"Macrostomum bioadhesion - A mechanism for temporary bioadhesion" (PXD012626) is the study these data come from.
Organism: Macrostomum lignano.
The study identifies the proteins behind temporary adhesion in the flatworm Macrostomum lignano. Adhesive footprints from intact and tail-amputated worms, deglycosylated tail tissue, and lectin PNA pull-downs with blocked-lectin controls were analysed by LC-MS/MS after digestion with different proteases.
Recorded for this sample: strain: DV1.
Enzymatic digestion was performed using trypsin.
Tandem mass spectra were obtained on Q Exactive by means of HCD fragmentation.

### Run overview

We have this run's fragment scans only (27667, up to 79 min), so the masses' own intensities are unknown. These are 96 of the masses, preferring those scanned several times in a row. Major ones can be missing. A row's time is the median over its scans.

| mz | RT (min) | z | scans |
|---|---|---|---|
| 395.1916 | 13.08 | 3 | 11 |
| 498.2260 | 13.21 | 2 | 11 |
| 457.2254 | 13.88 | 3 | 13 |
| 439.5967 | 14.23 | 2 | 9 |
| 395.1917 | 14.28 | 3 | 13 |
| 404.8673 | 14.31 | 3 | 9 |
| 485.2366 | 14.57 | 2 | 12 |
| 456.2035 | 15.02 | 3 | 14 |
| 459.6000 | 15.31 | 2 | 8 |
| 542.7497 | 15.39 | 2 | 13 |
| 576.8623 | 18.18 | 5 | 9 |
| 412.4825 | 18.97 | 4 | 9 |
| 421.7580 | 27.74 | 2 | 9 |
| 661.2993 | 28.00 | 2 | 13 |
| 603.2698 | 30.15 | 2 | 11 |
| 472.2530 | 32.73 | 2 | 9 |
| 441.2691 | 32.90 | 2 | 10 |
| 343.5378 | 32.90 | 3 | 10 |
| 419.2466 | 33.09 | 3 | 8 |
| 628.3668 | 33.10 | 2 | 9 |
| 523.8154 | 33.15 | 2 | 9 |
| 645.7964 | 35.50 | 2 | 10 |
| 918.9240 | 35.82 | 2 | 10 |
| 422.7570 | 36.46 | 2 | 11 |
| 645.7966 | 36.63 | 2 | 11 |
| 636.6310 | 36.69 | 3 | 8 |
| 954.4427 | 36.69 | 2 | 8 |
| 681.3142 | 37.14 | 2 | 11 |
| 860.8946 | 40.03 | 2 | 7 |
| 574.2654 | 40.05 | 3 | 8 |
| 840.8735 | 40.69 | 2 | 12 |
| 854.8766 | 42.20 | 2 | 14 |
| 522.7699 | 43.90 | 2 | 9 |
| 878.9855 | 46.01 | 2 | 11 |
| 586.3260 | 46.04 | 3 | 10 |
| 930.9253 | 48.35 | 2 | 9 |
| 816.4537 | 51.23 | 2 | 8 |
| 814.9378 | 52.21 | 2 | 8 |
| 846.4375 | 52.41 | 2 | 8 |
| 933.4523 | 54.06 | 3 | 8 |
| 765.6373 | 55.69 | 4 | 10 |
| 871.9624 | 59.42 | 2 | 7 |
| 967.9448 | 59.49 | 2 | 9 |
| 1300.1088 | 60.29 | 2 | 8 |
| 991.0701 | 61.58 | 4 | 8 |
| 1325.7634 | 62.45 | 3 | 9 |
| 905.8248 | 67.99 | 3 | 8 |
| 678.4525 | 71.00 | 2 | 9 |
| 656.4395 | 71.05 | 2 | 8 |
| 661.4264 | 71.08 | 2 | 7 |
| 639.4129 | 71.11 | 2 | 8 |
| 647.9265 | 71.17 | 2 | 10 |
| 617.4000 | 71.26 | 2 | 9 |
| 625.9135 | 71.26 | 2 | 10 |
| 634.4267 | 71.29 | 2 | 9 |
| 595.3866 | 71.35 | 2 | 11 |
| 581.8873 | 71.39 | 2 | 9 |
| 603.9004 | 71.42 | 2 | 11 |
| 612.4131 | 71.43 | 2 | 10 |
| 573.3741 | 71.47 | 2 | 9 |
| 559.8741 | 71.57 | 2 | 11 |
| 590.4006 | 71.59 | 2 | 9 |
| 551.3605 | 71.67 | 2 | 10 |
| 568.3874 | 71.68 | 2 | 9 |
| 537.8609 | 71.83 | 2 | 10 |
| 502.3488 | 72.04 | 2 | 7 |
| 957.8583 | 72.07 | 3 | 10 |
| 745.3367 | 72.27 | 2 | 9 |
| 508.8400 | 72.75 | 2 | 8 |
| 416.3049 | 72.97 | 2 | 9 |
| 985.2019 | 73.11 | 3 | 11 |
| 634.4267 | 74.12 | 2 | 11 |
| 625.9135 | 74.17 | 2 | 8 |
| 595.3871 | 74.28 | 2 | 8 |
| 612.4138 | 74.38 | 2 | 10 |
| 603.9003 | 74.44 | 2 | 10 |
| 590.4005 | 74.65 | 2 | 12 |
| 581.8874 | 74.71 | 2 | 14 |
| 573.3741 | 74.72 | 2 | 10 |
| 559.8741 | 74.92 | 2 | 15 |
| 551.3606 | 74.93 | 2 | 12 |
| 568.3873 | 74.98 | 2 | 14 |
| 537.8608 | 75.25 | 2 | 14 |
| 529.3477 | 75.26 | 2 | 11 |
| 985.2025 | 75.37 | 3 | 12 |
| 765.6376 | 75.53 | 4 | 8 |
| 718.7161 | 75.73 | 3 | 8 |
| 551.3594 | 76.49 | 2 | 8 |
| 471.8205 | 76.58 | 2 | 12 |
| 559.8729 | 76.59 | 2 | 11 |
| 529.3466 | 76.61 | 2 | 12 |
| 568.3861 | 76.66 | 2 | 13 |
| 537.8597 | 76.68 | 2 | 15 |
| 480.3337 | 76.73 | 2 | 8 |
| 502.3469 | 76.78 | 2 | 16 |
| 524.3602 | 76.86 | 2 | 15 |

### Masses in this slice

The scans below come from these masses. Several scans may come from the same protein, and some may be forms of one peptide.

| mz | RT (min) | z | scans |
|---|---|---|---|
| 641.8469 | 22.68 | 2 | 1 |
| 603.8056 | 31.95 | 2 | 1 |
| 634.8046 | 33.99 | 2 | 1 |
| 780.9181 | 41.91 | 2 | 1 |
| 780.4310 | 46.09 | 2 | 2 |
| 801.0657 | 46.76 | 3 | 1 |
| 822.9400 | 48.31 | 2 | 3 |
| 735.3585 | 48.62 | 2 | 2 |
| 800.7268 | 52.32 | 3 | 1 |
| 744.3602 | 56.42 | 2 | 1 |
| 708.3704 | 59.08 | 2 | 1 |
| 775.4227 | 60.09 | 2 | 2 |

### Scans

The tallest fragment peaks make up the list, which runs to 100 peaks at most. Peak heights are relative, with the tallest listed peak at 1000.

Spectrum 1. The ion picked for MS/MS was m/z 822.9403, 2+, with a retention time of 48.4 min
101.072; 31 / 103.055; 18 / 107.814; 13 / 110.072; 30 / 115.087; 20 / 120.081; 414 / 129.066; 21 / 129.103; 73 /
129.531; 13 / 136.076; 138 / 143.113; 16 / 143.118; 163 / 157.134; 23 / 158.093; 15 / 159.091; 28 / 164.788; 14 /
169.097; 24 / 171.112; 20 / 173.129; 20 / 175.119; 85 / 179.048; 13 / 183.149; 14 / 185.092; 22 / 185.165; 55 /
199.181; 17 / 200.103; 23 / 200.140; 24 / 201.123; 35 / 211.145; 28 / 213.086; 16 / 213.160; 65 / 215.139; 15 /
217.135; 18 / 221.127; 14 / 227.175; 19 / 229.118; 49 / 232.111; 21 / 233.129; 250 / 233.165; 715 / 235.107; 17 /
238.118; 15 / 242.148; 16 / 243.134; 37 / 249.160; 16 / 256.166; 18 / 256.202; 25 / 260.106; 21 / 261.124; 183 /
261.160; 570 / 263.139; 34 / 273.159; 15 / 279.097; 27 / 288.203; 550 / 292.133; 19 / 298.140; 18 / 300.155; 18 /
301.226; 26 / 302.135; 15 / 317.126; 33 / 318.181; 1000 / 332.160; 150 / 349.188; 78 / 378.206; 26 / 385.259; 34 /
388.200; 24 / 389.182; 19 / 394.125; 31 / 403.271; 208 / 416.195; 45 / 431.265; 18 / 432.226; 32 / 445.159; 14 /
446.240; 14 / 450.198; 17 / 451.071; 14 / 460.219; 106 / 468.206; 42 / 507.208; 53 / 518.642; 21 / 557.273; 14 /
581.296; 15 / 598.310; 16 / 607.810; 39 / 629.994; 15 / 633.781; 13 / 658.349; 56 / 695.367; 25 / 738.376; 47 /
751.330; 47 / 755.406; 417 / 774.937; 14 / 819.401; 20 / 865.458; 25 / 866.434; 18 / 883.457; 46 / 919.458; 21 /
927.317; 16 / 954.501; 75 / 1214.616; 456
Best candidate: FLGIPYAQPPTGDLR (99%)
Identified fragments:
immonium Q	101.072
immonium F	120.081
immonium Y	136.076
internal LG-CO	143.118
y1-NH3	158.093
internal LG	171.112
y1	175.119
internal IP-CO	183.149
internal AQ	200.103
internal DL-CO	201.123
internal IP	211.145
internal DL	229.118
internal PY-CO	233.129
a2	233.165
internal YA	235.107
internal PY	261.124
b2	261.160
y2	288.203
b3	318.181
internal PYA	332.160
y7²⁺	378.206
a4	403.271
b4	431.265
internal PYAQ	460.219
internal PPTGD	468.206
internal PYAQP	557.273
internal PPTGDL	581.296
y11²⁺	607.810
y6	658.349
y7-NH3	738.376
y7	755.406
y8-H2O	865.458
y8-NH3	866.434
y8	883.457
y9	954.501
y11	1214.616

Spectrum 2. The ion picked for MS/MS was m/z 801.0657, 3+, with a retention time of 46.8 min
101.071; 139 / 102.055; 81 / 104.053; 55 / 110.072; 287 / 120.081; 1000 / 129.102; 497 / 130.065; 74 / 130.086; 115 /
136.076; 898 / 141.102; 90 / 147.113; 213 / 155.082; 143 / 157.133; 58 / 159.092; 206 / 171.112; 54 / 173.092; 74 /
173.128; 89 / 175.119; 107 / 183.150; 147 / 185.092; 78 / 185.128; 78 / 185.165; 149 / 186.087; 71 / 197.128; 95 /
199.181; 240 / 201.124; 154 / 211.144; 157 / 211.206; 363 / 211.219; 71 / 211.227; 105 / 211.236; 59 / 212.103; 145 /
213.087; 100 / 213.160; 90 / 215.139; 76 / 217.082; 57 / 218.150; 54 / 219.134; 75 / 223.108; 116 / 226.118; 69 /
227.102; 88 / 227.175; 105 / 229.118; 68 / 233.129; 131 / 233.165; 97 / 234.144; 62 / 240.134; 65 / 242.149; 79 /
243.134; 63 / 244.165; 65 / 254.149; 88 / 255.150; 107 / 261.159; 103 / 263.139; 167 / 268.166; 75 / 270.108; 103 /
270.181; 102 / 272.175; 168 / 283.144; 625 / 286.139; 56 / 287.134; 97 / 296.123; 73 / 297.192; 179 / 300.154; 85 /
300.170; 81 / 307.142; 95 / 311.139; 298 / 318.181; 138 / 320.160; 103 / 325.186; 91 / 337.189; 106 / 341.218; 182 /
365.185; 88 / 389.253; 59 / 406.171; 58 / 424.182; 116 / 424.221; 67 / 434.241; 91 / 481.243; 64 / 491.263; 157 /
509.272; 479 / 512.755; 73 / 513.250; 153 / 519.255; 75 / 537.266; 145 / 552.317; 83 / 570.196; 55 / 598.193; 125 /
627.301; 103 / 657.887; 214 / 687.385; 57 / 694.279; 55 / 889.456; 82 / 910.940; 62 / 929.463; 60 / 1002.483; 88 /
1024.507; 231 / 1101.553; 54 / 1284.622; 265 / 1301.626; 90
Best candidate: YFLGVPDGPGLPYPSEHNELAK at M+1 (90%)
Identified fragments:
immonium E	102.055
immonium H	110.072
immonium F	120.081
y1-H2O	129.102
y1-NH3	130.086
immonium Y	136.076
y1	147.113
y2-NH3	201.124
internal GPG	212.103
y2	218.150
internal GVP	254.149
internal PGL	268.166
internal PDG	270.108
internal LGV	270.181
a2	283.144
b2	311.139
internal FLG	318.181
internal GPGL	325.186
internal PDGPG	424.182
b3	424.221
b4	481.243
y9²⁺	512.755
internal PDGPGL	537.266
internal PSEHNE	694.279
y17²⁺	910.940
y9	1024.507
y11	1284.622

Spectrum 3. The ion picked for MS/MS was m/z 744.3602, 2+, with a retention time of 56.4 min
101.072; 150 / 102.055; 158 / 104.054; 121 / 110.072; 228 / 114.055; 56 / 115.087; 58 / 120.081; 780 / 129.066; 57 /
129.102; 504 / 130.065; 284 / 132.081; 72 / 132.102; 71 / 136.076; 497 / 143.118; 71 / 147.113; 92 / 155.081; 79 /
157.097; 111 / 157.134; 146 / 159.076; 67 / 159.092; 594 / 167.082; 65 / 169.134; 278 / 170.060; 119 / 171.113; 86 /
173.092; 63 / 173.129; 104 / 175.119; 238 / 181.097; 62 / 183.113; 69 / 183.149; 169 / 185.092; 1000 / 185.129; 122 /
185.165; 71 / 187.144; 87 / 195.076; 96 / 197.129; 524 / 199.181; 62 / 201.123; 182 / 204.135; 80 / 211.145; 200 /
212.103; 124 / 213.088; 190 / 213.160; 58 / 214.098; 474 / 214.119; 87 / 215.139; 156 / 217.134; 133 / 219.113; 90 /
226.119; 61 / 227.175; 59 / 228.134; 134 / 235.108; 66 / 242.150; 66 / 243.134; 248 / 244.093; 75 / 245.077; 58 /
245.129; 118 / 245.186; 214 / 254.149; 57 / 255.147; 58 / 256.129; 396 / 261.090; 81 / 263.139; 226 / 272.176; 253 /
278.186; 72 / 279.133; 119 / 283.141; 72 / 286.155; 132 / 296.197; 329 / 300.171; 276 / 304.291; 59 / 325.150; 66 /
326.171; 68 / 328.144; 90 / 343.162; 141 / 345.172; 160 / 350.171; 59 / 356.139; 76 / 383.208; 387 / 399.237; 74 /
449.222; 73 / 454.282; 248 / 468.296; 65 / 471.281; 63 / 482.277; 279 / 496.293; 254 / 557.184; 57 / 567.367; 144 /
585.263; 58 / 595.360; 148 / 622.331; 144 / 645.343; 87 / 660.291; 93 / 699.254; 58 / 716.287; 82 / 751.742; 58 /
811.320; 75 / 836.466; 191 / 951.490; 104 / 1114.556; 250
Best candidate: WWYDTLSFVNR at M+1 (80%)
Identified fragments:
immonium F	120.081
immonium Y	136.076
immonium W	159.092
y1	175.119
a2	345.172
y5	622.331
y7	836.466
y8	951.490
y9	1114.556

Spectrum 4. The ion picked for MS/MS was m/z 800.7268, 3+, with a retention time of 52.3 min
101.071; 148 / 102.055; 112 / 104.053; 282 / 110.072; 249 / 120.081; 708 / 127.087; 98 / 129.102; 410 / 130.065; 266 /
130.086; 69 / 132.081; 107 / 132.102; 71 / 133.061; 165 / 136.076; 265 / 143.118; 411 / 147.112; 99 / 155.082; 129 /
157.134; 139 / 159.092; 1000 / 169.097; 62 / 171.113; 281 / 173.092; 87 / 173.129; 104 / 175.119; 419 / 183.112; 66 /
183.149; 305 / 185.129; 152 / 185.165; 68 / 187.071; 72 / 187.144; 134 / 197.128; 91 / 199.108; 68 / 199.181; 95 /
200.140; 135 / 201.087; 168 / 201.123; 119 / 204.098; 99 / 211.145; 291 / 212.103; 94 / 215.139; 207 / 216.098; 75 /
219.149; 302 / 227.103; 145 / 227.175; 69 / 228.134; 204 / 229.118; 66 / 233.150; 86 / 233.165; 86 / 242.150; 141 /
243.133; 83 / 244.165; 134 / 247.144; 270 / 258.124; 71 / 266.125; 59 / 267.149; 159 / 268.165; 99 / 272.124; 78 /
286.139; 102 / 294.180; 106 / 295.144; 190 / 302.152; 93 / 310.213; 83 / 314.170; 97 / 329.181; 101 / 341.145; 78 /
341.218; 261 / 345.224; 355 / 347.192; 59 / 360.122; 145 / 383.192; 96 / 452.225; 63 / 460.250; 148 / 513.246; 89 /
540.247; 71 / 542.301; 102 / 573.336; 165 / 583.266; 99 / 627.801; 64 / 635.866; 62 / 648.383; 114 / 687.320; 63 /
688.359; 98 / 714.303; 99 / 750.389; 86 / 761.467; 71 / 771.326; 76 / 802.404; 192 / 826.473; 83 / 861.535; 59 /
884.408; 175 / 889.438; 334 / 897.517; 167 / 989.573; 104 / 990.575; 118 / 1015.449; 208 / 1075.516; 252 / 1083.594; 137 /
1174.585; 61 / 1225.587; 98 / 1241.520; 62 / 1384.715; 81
Best candidate: AVMMGGSHLMPLVWSNDIDAVR at M+1 (99%)
Identified fragments:
immonium M	104.053
immonium H	110.072
a2	143.118
immonium W	159.092
b2	171.113
y1	175.119
internal DAV	286.139
b3	302.152
internal PLV	310.213
y3	345.224
y4	460.250
y5	573.336
y6	688.359
b8	771.326
y7	802.404
b9	884.408
y8	889.438
b10	1015.449
y9	1075.516
y10	1174.585
b12	1225.587
y12	1384.715

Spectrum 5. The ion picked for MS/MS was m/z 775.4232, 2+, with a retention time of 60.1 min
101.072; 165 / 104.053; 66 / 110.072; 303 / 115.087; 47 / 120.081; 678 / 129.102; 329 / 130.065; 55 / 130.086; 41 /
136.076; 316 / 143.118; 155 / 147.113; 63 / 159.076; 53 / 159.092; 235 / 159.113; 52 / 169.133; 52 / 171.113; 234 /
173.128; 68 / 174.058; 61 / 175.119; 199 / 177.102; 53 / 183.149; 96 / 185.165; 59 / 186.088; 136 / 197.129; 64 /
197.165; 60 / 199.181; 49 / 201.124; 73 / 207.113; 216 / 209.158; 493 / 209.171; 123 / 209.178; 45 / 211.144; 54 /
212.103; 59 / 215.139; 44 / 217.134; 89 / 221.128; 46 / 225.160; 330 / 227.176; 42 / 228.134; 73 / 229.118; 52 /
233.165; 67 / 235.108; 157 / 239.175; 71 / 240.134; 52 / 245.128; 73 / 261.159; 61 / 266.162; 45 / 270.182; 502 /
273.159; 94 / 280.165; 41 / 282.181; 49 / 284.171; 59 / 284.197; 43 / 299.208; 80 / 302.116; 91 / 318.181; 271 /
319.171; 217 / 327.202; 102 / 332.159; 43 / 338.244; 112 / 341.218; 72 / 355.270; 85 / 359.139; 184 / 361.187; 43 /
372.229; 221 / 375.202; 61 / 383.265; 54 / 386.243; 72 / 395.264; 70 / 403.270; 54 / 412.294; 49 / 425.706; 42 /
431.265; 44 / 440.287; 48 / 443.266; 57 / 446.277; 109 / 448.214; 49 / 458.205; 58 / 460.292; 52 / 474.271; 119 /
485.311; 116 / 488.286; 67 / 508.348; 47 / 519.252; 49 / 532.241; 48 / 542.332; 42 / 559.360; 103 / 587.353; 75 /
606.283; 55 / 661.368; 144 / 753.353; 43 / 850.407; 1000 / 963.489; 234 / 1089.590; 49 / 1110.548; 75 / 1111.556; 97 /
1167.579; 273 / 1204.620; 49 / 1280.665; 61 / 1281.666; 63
Best candidate: LGVLGFLPFSAEGSR (99%)
Identified fragments:
immonium F	120.081
a2	143.118
b2	171.113
y1	175.119
y2-NH3	245.128
b3	270.182
internal LGF	318.181
y3	319.171
internal GVLG	327.202
internal PFS	332.159
a4	355.270
b4	383.265
a5	412.294
y8²⁺	425.706
internal LGFL	431.265
b5	440.287
y4	448.214
y5	519.252
internal PFSAE	532.241
a6	559.360
b6	587.353
y6	606.283
y7	753.353
y8	850.407
y9	963.489
y10	1110.548
y10 isotope	1111.556
y11	1167.579
y12	1280.665
y12 isotope	1281.666

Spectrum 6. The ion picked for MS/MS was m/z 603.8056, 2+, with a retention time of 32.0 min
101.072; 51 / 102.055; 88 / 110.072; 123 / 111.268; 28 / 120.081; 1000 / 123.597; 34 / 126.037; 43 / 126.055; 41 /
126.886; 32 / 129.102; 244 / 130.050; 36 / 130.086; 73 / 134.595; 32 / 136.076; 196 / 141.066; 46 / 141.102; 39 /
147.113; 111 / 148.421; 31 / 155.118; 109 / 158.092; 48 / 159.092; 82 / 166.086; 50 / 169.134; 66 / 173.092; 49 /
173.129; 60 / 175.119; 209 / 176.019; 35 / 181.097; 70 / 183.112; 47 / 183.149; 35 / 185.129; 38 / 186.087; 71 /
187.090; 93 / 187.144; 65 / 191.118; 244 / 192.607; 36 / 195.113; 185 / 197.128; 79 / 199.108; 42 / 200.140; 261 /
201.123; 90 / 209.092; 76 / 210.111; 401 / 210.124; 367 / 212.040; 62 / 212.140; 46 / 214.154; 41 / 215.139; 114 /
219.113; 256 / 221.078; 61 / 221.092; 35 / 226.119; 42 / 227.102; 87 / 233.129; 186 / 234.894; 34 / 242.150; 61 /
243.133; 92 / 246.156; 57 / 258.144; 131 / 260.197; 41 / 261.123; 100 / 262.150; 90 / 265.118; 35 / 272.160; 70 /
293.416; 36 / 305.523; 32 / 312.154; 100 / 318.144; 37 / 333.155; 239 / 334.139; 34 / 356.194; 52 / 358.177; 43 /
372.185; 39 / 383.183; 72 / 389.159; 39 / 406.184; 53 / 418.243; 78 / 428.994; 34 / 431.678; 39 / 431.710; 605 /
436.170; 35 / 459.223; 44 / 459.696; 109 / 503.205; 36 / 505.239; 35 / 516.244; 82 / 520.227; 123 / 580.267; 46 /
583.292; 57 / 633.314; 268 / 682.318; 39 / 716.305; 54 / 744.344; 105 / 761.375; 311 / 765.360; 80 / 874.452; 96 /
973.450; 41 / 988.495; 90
Best candidate: FANIQLNC[Carbamidomethyl]AR (99%)
Identified fragments:
immonium Q	101.072
immonium F	120.081
y1-NH3	158.092
y1	175.119
a2	191.118
b2	219.113
y2	246.156
b3	333.155
internal NIQ	356.194
y3-NH3	389.159
y3	406.184
y4-NH3	503.205
y4	520.227
y5	633.314
y6-NH3	744.344
y6	761.375
y7	874.452
y8	988.495

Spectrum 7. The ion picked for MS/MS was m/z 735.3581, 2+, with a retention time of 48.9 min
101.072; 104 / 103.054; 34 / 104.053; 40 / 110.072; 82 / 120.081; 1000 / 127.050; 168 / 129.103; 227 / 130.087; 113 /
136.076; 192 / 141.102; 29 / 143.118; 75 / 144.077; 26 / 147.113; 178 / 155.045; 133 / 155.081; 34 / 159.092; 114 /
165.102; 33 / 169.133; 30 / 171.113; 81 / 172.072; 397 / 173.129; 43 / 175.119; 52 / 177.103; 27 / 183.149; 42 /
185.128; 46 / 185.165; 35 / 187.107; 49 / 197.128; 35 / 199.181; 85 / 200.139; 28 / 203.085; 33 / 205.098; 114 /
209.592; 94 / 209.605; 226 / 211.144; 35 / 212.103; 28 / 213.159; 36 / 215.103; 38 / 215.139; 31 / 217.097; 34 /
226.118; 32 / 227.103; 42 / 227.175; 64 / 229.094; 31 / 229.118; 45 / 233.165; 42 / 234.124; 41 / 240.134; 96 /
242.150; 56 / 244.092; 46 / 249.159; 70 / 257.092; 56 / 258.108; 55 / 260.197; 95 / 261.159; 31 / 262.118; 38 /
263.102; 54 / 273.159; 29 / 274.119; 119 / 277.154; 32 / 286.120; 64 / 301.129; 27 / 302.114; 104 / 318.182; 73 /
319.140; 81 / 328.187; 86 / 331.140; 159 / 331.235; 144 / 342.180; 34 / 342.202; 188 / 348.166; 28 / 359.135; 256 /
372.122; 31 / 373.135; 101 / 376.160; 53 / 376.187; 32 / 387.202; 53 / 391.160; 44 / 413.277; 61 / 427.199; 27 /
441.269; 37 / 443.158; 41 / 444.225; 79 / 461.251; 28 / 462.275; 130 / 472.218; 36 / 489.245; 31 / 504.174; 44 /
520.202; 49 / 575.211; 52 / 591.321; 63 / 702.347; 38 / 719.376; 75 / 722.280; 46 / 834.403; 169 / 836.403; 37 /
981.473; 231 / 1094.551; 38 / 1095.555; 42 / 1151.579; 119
Best candidate: GNFGLFDQEMALK (99%)
Identified fragments:
immonium Q	101.072
immonium M	104.053
immonium F	120.081
y1-H2O	129.103
y1-NH3	130.087
internal GL-CO	143.118
a2	144.077
y1	147.113
b2-NH3	155.045
internal GL	171.113
b2	172.072
internal FG-CO	177.103
internal AL	185.128
internal MA	203.085
internal FG	205.098
internal LF-CO	233.165
internal NF-CO	234.124
internal DQ	244.092
internal QE	258.108
y2	260.197
internal LF	261.159
internal NF	262.118
internal FD	263.102
b3-H2O	301.129
b3-NH3	302.114
internal FGL	318.182
b3	319.140
y3	331.235
a4	348.166
b4-NH3	359.135
internal DQE	373.135
b4	376.160
internal LFD	376.187
internal FDQ	391.160
a5	461.251
y4	462.275
b5-NH3	472.218
b5	489.245
internal DQEM	504.174
internal FDQE	520.202
y5	591.321
y6-NH3	702.347
y6	719.376
y7	834.403
y8	981.473
y9	1094.551
y9 isotope	1095.555
y10	1151.579

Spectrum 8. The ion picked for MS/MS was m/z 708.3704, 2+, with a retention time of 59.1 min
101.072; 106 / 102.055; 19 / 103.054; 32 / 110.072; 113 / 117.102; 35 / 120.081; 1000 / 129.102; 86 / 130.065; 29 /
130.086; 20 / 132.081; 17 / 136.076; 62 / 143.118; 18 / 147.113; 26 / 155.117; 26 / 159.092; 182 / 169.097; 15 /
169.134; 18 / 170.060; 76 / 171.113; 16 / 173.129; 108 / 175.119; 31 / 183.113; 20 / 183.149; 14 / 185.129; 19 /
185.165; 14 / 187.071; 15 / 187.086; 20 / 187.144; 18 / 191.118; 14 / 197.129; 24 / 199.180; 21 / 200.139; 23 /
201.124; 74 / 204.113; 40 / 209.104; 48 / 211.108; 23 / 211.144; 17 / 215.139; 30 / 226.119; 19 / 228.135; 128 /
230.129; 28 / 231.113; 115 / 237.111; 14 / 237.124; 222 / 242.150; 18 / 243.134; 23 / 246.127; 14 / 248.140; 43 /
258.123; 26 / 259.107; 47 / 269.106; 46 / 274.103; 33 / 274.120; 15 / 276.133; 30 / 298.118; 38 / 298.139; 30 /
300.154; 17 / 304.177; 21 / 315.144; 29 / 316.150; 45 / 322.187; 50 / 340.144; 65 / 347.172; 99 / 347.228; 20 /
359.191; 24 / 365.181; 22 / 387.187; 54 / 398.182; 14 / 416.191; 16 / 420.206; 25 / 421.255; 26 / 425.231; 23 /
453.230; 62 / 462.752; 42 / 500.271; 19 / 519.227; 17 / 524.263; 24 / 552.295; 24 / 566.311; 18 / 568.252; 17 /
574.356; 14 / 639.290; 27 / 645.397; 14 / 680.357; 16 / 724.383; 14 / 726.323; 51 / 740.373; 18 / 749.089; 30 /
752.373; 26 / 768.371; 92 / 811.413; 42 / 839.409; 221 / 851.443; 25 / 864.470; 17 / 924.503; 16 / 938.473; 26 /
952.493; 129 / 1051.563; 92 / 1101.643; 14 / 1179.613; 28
Best candidate: LSDAIMHAIVQFA (99%)
Identified fragments:
immonium Q	101.072
immonium H	110.072
immonium F	120.081
a2	173.129
b2-H2O	183.113
internal AI	185.129
internal DA	187.071
internal VQ-CO	200.139
b2	201.124
internal HA	209.104
internal VQ	228.135
y2	237.124
internal QF-CO	248.140
internal MH	269.106
internal SDA	274.103
internal QF	276.133
b3-H2O	298.139
internal DAI	300.154
b3	316.150
internal HAI	322.187
internal MHA	340.144
y3-H2O	347.172
a4	359.191
y3	365.181
b4	387.187
b8²⁺	420.206
internal HAIV	421.255
internal AIMH	453.230
b5	500.271
a7	740.373
b7	768.371
a8	811.413
b8	839.409
a9	924.503
b9	952.493
b10	1051.563
b11	1179.613

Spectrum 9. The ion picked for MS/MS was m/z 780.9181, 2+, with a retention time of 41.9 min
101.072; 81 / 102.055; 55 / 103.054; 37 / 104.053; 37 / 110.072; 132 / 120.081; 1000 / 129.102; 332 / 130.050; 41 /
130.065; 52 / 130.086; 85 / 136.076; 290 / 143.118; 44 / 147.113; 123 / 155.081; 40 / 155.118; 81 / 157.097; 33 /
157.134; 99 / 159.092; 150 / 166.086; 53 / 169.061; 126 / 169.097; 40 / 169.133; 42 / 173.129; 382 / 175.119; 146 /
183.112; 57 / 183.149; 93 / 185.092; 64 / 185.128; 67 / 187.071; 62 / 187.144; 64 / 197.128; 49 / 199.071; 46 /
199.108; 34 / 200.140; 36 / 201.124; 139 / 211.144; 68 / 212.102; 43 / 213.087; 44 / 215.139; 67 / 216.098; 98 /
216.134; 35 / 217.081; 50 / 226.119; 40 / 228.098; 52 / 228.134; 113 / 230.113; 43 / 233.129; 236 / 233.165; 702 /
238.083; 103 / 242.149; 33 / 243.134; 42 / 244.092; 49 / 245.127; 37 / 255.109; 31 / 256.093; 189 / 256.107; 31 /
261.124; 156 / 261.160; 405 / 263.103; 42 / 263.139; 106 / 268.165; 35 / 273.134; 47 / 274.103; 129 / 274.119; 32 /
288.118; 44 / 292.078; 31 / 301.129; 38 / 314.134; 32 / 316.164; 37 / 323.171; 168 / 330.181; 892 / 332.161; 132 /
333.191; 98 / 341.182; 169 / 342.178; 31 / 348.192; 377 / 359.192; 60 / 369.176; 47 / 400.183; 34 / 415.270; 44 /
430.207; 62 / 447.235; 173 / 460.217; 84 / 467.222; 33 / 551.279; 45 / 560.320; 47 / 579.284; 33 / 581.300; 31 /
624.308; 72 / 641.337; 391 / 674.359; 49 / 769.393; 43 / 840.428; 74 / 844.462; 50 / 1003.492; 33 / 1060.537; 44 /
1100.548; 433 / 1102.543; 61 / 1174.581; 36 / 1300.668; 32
Best candidate: FLSIPYAQPPTGNR (90%)
Identified fragments:
immonium Q	101.072
immonium F	120.081
immonium Y	136.076
internal LS-CO	173.129
y1	175.119
internal LS-H2O	183.112
internal IP-CO	183.149
internal PT	199.108
internal LS	201.124
internal IP	211.144
internal QP	226.119
internal PY-CO	233.129
a2	233.165
internal PY	261.124
b2	261.160
internal QPP	323.171
b3-H2O	330.181
internal PYA	332.161
b3	348.192
y4-NH3	430.207
y4	447.235
internal PYAQ	460.217
internal PPTGN	467.222
y6-NH3	624.308
y6	641.337
y7	769.393
y8	840.428
y9	1003.492
y10	1100.548
y12	1300.668

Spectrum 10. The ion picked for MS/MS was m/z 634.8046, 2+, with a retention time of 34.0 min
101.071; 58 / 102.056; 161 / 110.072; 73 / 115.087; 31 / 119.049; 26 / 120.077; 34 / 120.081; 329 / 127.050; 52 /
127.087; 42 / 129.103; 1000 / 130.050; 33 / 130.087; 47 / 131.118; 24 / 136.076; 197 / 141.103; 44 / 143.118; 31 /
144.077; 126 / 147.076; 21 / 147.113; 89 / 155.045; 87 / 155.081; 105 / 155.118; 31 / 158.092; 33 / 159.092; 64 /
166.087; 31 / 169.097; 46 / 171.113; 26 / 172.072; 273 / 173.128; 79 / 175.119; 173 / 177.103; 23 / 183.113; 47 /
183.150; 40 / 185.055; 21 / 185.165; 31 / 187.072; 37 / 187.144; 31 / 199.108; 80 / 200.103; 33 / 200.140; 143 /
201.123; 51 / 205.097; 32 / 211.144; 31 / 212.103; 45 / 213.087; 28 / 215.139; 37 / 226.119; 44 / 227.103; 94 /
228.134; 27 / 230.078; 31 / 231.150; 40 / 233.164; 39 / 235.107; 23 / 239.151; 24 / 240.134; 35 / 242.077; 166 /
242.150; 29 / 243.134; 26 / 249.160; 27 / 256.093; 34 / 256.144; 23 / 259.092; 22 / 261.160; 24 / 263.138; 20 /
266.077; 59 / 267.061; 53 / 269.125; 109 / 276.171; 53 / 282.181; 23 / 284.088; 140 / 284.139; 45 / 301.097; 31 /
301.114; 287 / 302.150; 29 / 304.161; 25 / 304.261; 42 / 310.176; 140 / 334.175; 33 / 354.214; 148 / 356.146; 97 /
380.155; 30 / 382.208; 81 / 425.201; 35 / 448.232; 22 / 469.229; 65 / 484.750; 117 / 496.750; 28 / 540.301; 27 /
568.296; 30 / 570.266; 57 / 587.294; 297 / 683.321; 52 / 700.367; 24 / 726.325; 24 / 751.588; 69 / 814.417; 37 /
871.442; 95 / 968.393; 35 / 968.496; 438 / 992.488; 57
Best candidate: NGEPGGGIPWER (99%)
Identified fragments:
immonium E	102.056
a2	144.077
b2-NH3	155.045
y1-NH3	158.092
immonium W	159.092
b2	172.072
y1	175.119
internal PGG	212.103
internal GGI	228.134
internal PGGG	269.125
b3-NH3	284.088
b3	301.114
y2	304.161
b4-H2O	380.155
internal PGGGI	382.208
y9²⁺	484.750
y4-NH3	570.266
y4	587.294
y7	814.417
y8	871.442
y9	968.496

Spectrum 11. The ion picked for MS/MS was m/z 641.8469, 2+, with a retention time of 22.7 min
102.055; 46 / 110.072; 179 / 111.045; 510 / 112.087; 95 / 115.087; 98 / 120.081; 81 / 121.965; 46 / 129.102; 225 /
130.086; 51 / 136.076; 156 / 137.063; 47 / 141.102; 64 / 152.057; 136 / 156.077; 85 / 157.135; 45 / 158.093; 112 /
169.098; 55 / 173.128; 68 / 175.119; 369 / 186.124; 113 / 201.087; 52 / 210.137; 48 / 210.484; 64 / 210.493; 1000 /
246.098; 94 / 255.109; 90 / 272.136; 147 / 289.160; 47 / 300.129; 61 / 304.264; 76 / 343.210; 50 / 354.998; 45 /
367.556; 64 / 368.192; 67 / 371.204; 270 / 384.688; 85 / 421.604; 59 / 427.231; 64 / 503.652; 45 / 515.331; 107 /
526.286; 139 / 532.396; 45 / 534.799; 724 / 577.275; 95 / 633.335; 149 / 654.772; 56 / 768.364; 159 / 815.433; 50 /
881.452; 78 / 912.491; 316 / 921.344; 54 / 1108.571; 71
Best candidate: VDRPGNEIINR (99%)
Identified fragments:
immonium E	102.055
immonium R-NH3	112.087
y1-NH3	158.093
y1	175.119
y2-NH3	272.136
y2	289.160
a3	343.210
b3	371.204
b7²⁺	384.688
y4	515.331
y9-NH3²⁺	526.286
y9²⁺	534.799
prec-NH3²⁺	633.335
b7	768.364
y7	815.433
b8	881.452
y8	912.491
b10	1108.571

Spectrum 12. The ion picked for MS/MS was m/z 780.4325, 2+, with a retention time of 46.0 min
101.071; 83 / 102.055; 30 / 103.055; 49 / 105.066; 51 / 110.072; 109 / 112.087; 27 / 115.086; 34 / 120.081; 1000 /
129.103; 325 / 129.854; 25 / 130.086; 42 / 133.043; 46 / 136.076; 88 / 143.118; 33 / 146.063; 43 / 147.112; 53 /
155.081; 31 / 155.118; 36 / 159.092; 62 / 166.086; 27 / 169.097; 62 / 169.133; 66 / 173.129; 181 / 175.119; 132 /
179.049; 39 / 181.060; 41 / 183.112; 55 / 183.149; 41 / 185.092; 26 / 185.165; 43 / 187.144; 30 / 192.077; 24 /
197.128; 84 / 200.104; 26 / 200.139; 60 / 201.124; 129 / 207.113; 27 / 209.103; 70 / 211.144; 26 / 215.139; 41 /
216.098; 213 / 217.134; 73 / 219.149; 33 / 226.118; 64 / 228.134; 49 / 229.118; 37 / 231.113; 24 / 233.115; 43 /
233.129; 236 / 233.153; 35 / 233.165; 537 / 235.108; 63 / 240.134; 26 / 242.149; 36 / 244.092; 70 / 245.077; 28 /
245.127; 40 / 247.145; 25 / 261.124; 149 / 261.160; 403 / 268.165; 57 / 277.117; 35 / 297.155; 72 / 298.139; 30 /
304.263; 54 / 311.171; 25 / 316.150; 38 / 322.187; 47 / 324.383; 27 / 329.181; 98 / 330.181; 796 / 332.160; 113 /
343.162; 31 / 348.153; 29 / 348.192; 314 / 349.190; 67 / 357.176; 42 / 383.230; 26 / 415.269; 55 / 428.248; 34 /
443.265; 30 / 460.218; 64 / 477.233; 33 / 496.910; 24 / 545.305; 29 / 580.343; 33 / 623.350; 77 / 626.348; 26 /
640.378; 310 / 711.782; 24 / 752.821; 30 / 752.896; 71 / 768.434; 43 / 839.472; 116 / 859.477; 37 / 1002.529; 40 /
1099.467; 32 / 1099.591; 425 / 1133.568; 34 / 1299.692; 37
Best candidate: FLSIPYAQPPTGIR (98%)
Identified fragments:
immonium Q	101.071
immonium R-NH3	112.087
immonium F	120.081
immonium Y	136.076
internal LS-CO	173.129
y1	175.119
internal LS-H2O	183.112
internal IP-CO	183.149
internal AQ	200.104
internal LS	201.124
internal YA-CO	207.113
internal IP	211.144
internal QP	226.118
internal PY-CO	233.129
a2	233.165
internal YA	235.108
internal PY	261.124
b2	261.160
internal AQP	297.155
b3-H2O	330.181
internal PYA	332.160
b3	348.192
b4-H2O	443.265
internal PYAQ	460.218
y6-NH3	623.350
y6	640.378
y7	768.434
y8	839.472
y9	1002.529
y10	1099.591
y12	1299.692

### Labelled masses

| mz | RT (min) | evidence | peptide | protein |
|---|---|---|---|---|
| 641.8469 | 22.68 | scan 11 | VDRPGNEIINR | Carboxylesterase type B domain-containing protein (A0A267G2Z9) |
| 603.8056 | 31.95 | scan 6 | FANIQLNC[Carbamidomethyl]AR | Carboxylesterase type B domain-containing protein (A0A267G2Z9) |
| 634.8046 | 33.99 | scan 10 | NGEPGGGIPWER | a variant or close relative of Carboxylesterase type B domain-containing protein (A0A267G2Z9) |
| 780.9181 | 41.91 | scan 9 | FLSIPYAQPPTGNR | a variant or close relative of Carboxylesterase type B domain-containing protein (A0A267G2Z9) |
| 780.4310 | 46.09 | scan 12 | FLSIPYAQPPTGIR | Carboxylesterase type B domain-containing protein (A0A267G2Z9) |
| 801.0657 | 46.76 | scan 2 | YFLGVPDGPGLPYPSEHNELAK at M+1 | Carboxylesterase type B domain-containing protein (A0A267G2Z9) |
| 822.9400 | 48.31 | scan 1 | FLGIPYAQPPTGDLR | Carboxylesterase type B domain-containing protein (A0A267G2Z9) |
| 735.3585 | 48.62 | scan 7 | GNFGLFDQEMALK | Carboxylesterase type B domain-containing protein (A0A267G2Z9) |
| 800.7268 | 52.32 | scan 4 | AVMMGGSHLMPLVWSNDIDAVR at M+1 | Carboxylesterase type B domain-containing protein (A0A267G2Z9) |
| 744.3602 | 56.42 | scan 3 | WWYDTLSFVNR at M+1 (uncertain) | Carboxylesterase type B domain-containing protein (A0A267G2Z9), if the peptide is right |
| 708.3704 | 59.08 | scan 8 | LSDAIMHAIVQFA | a variant or close relative of Carboxylesterase type B domain-containing protein (A0A267G2Z9) |
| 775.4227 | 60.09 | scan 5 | LGVLGFLPFSAEGSR | Carboxylesterase type B domain-containing protein (A0A267G2Z9) |

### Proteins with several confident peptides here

- Scans 1, 2, 4, 5, 6, 7, 8, 9, 10, 11 and 12: 11 peptides of Carboxylesterase type B domain-containing protein (BOX15_Mlig018316g3, A0A267G2Z9) or of its close relatives. Scan 3 may belong here too.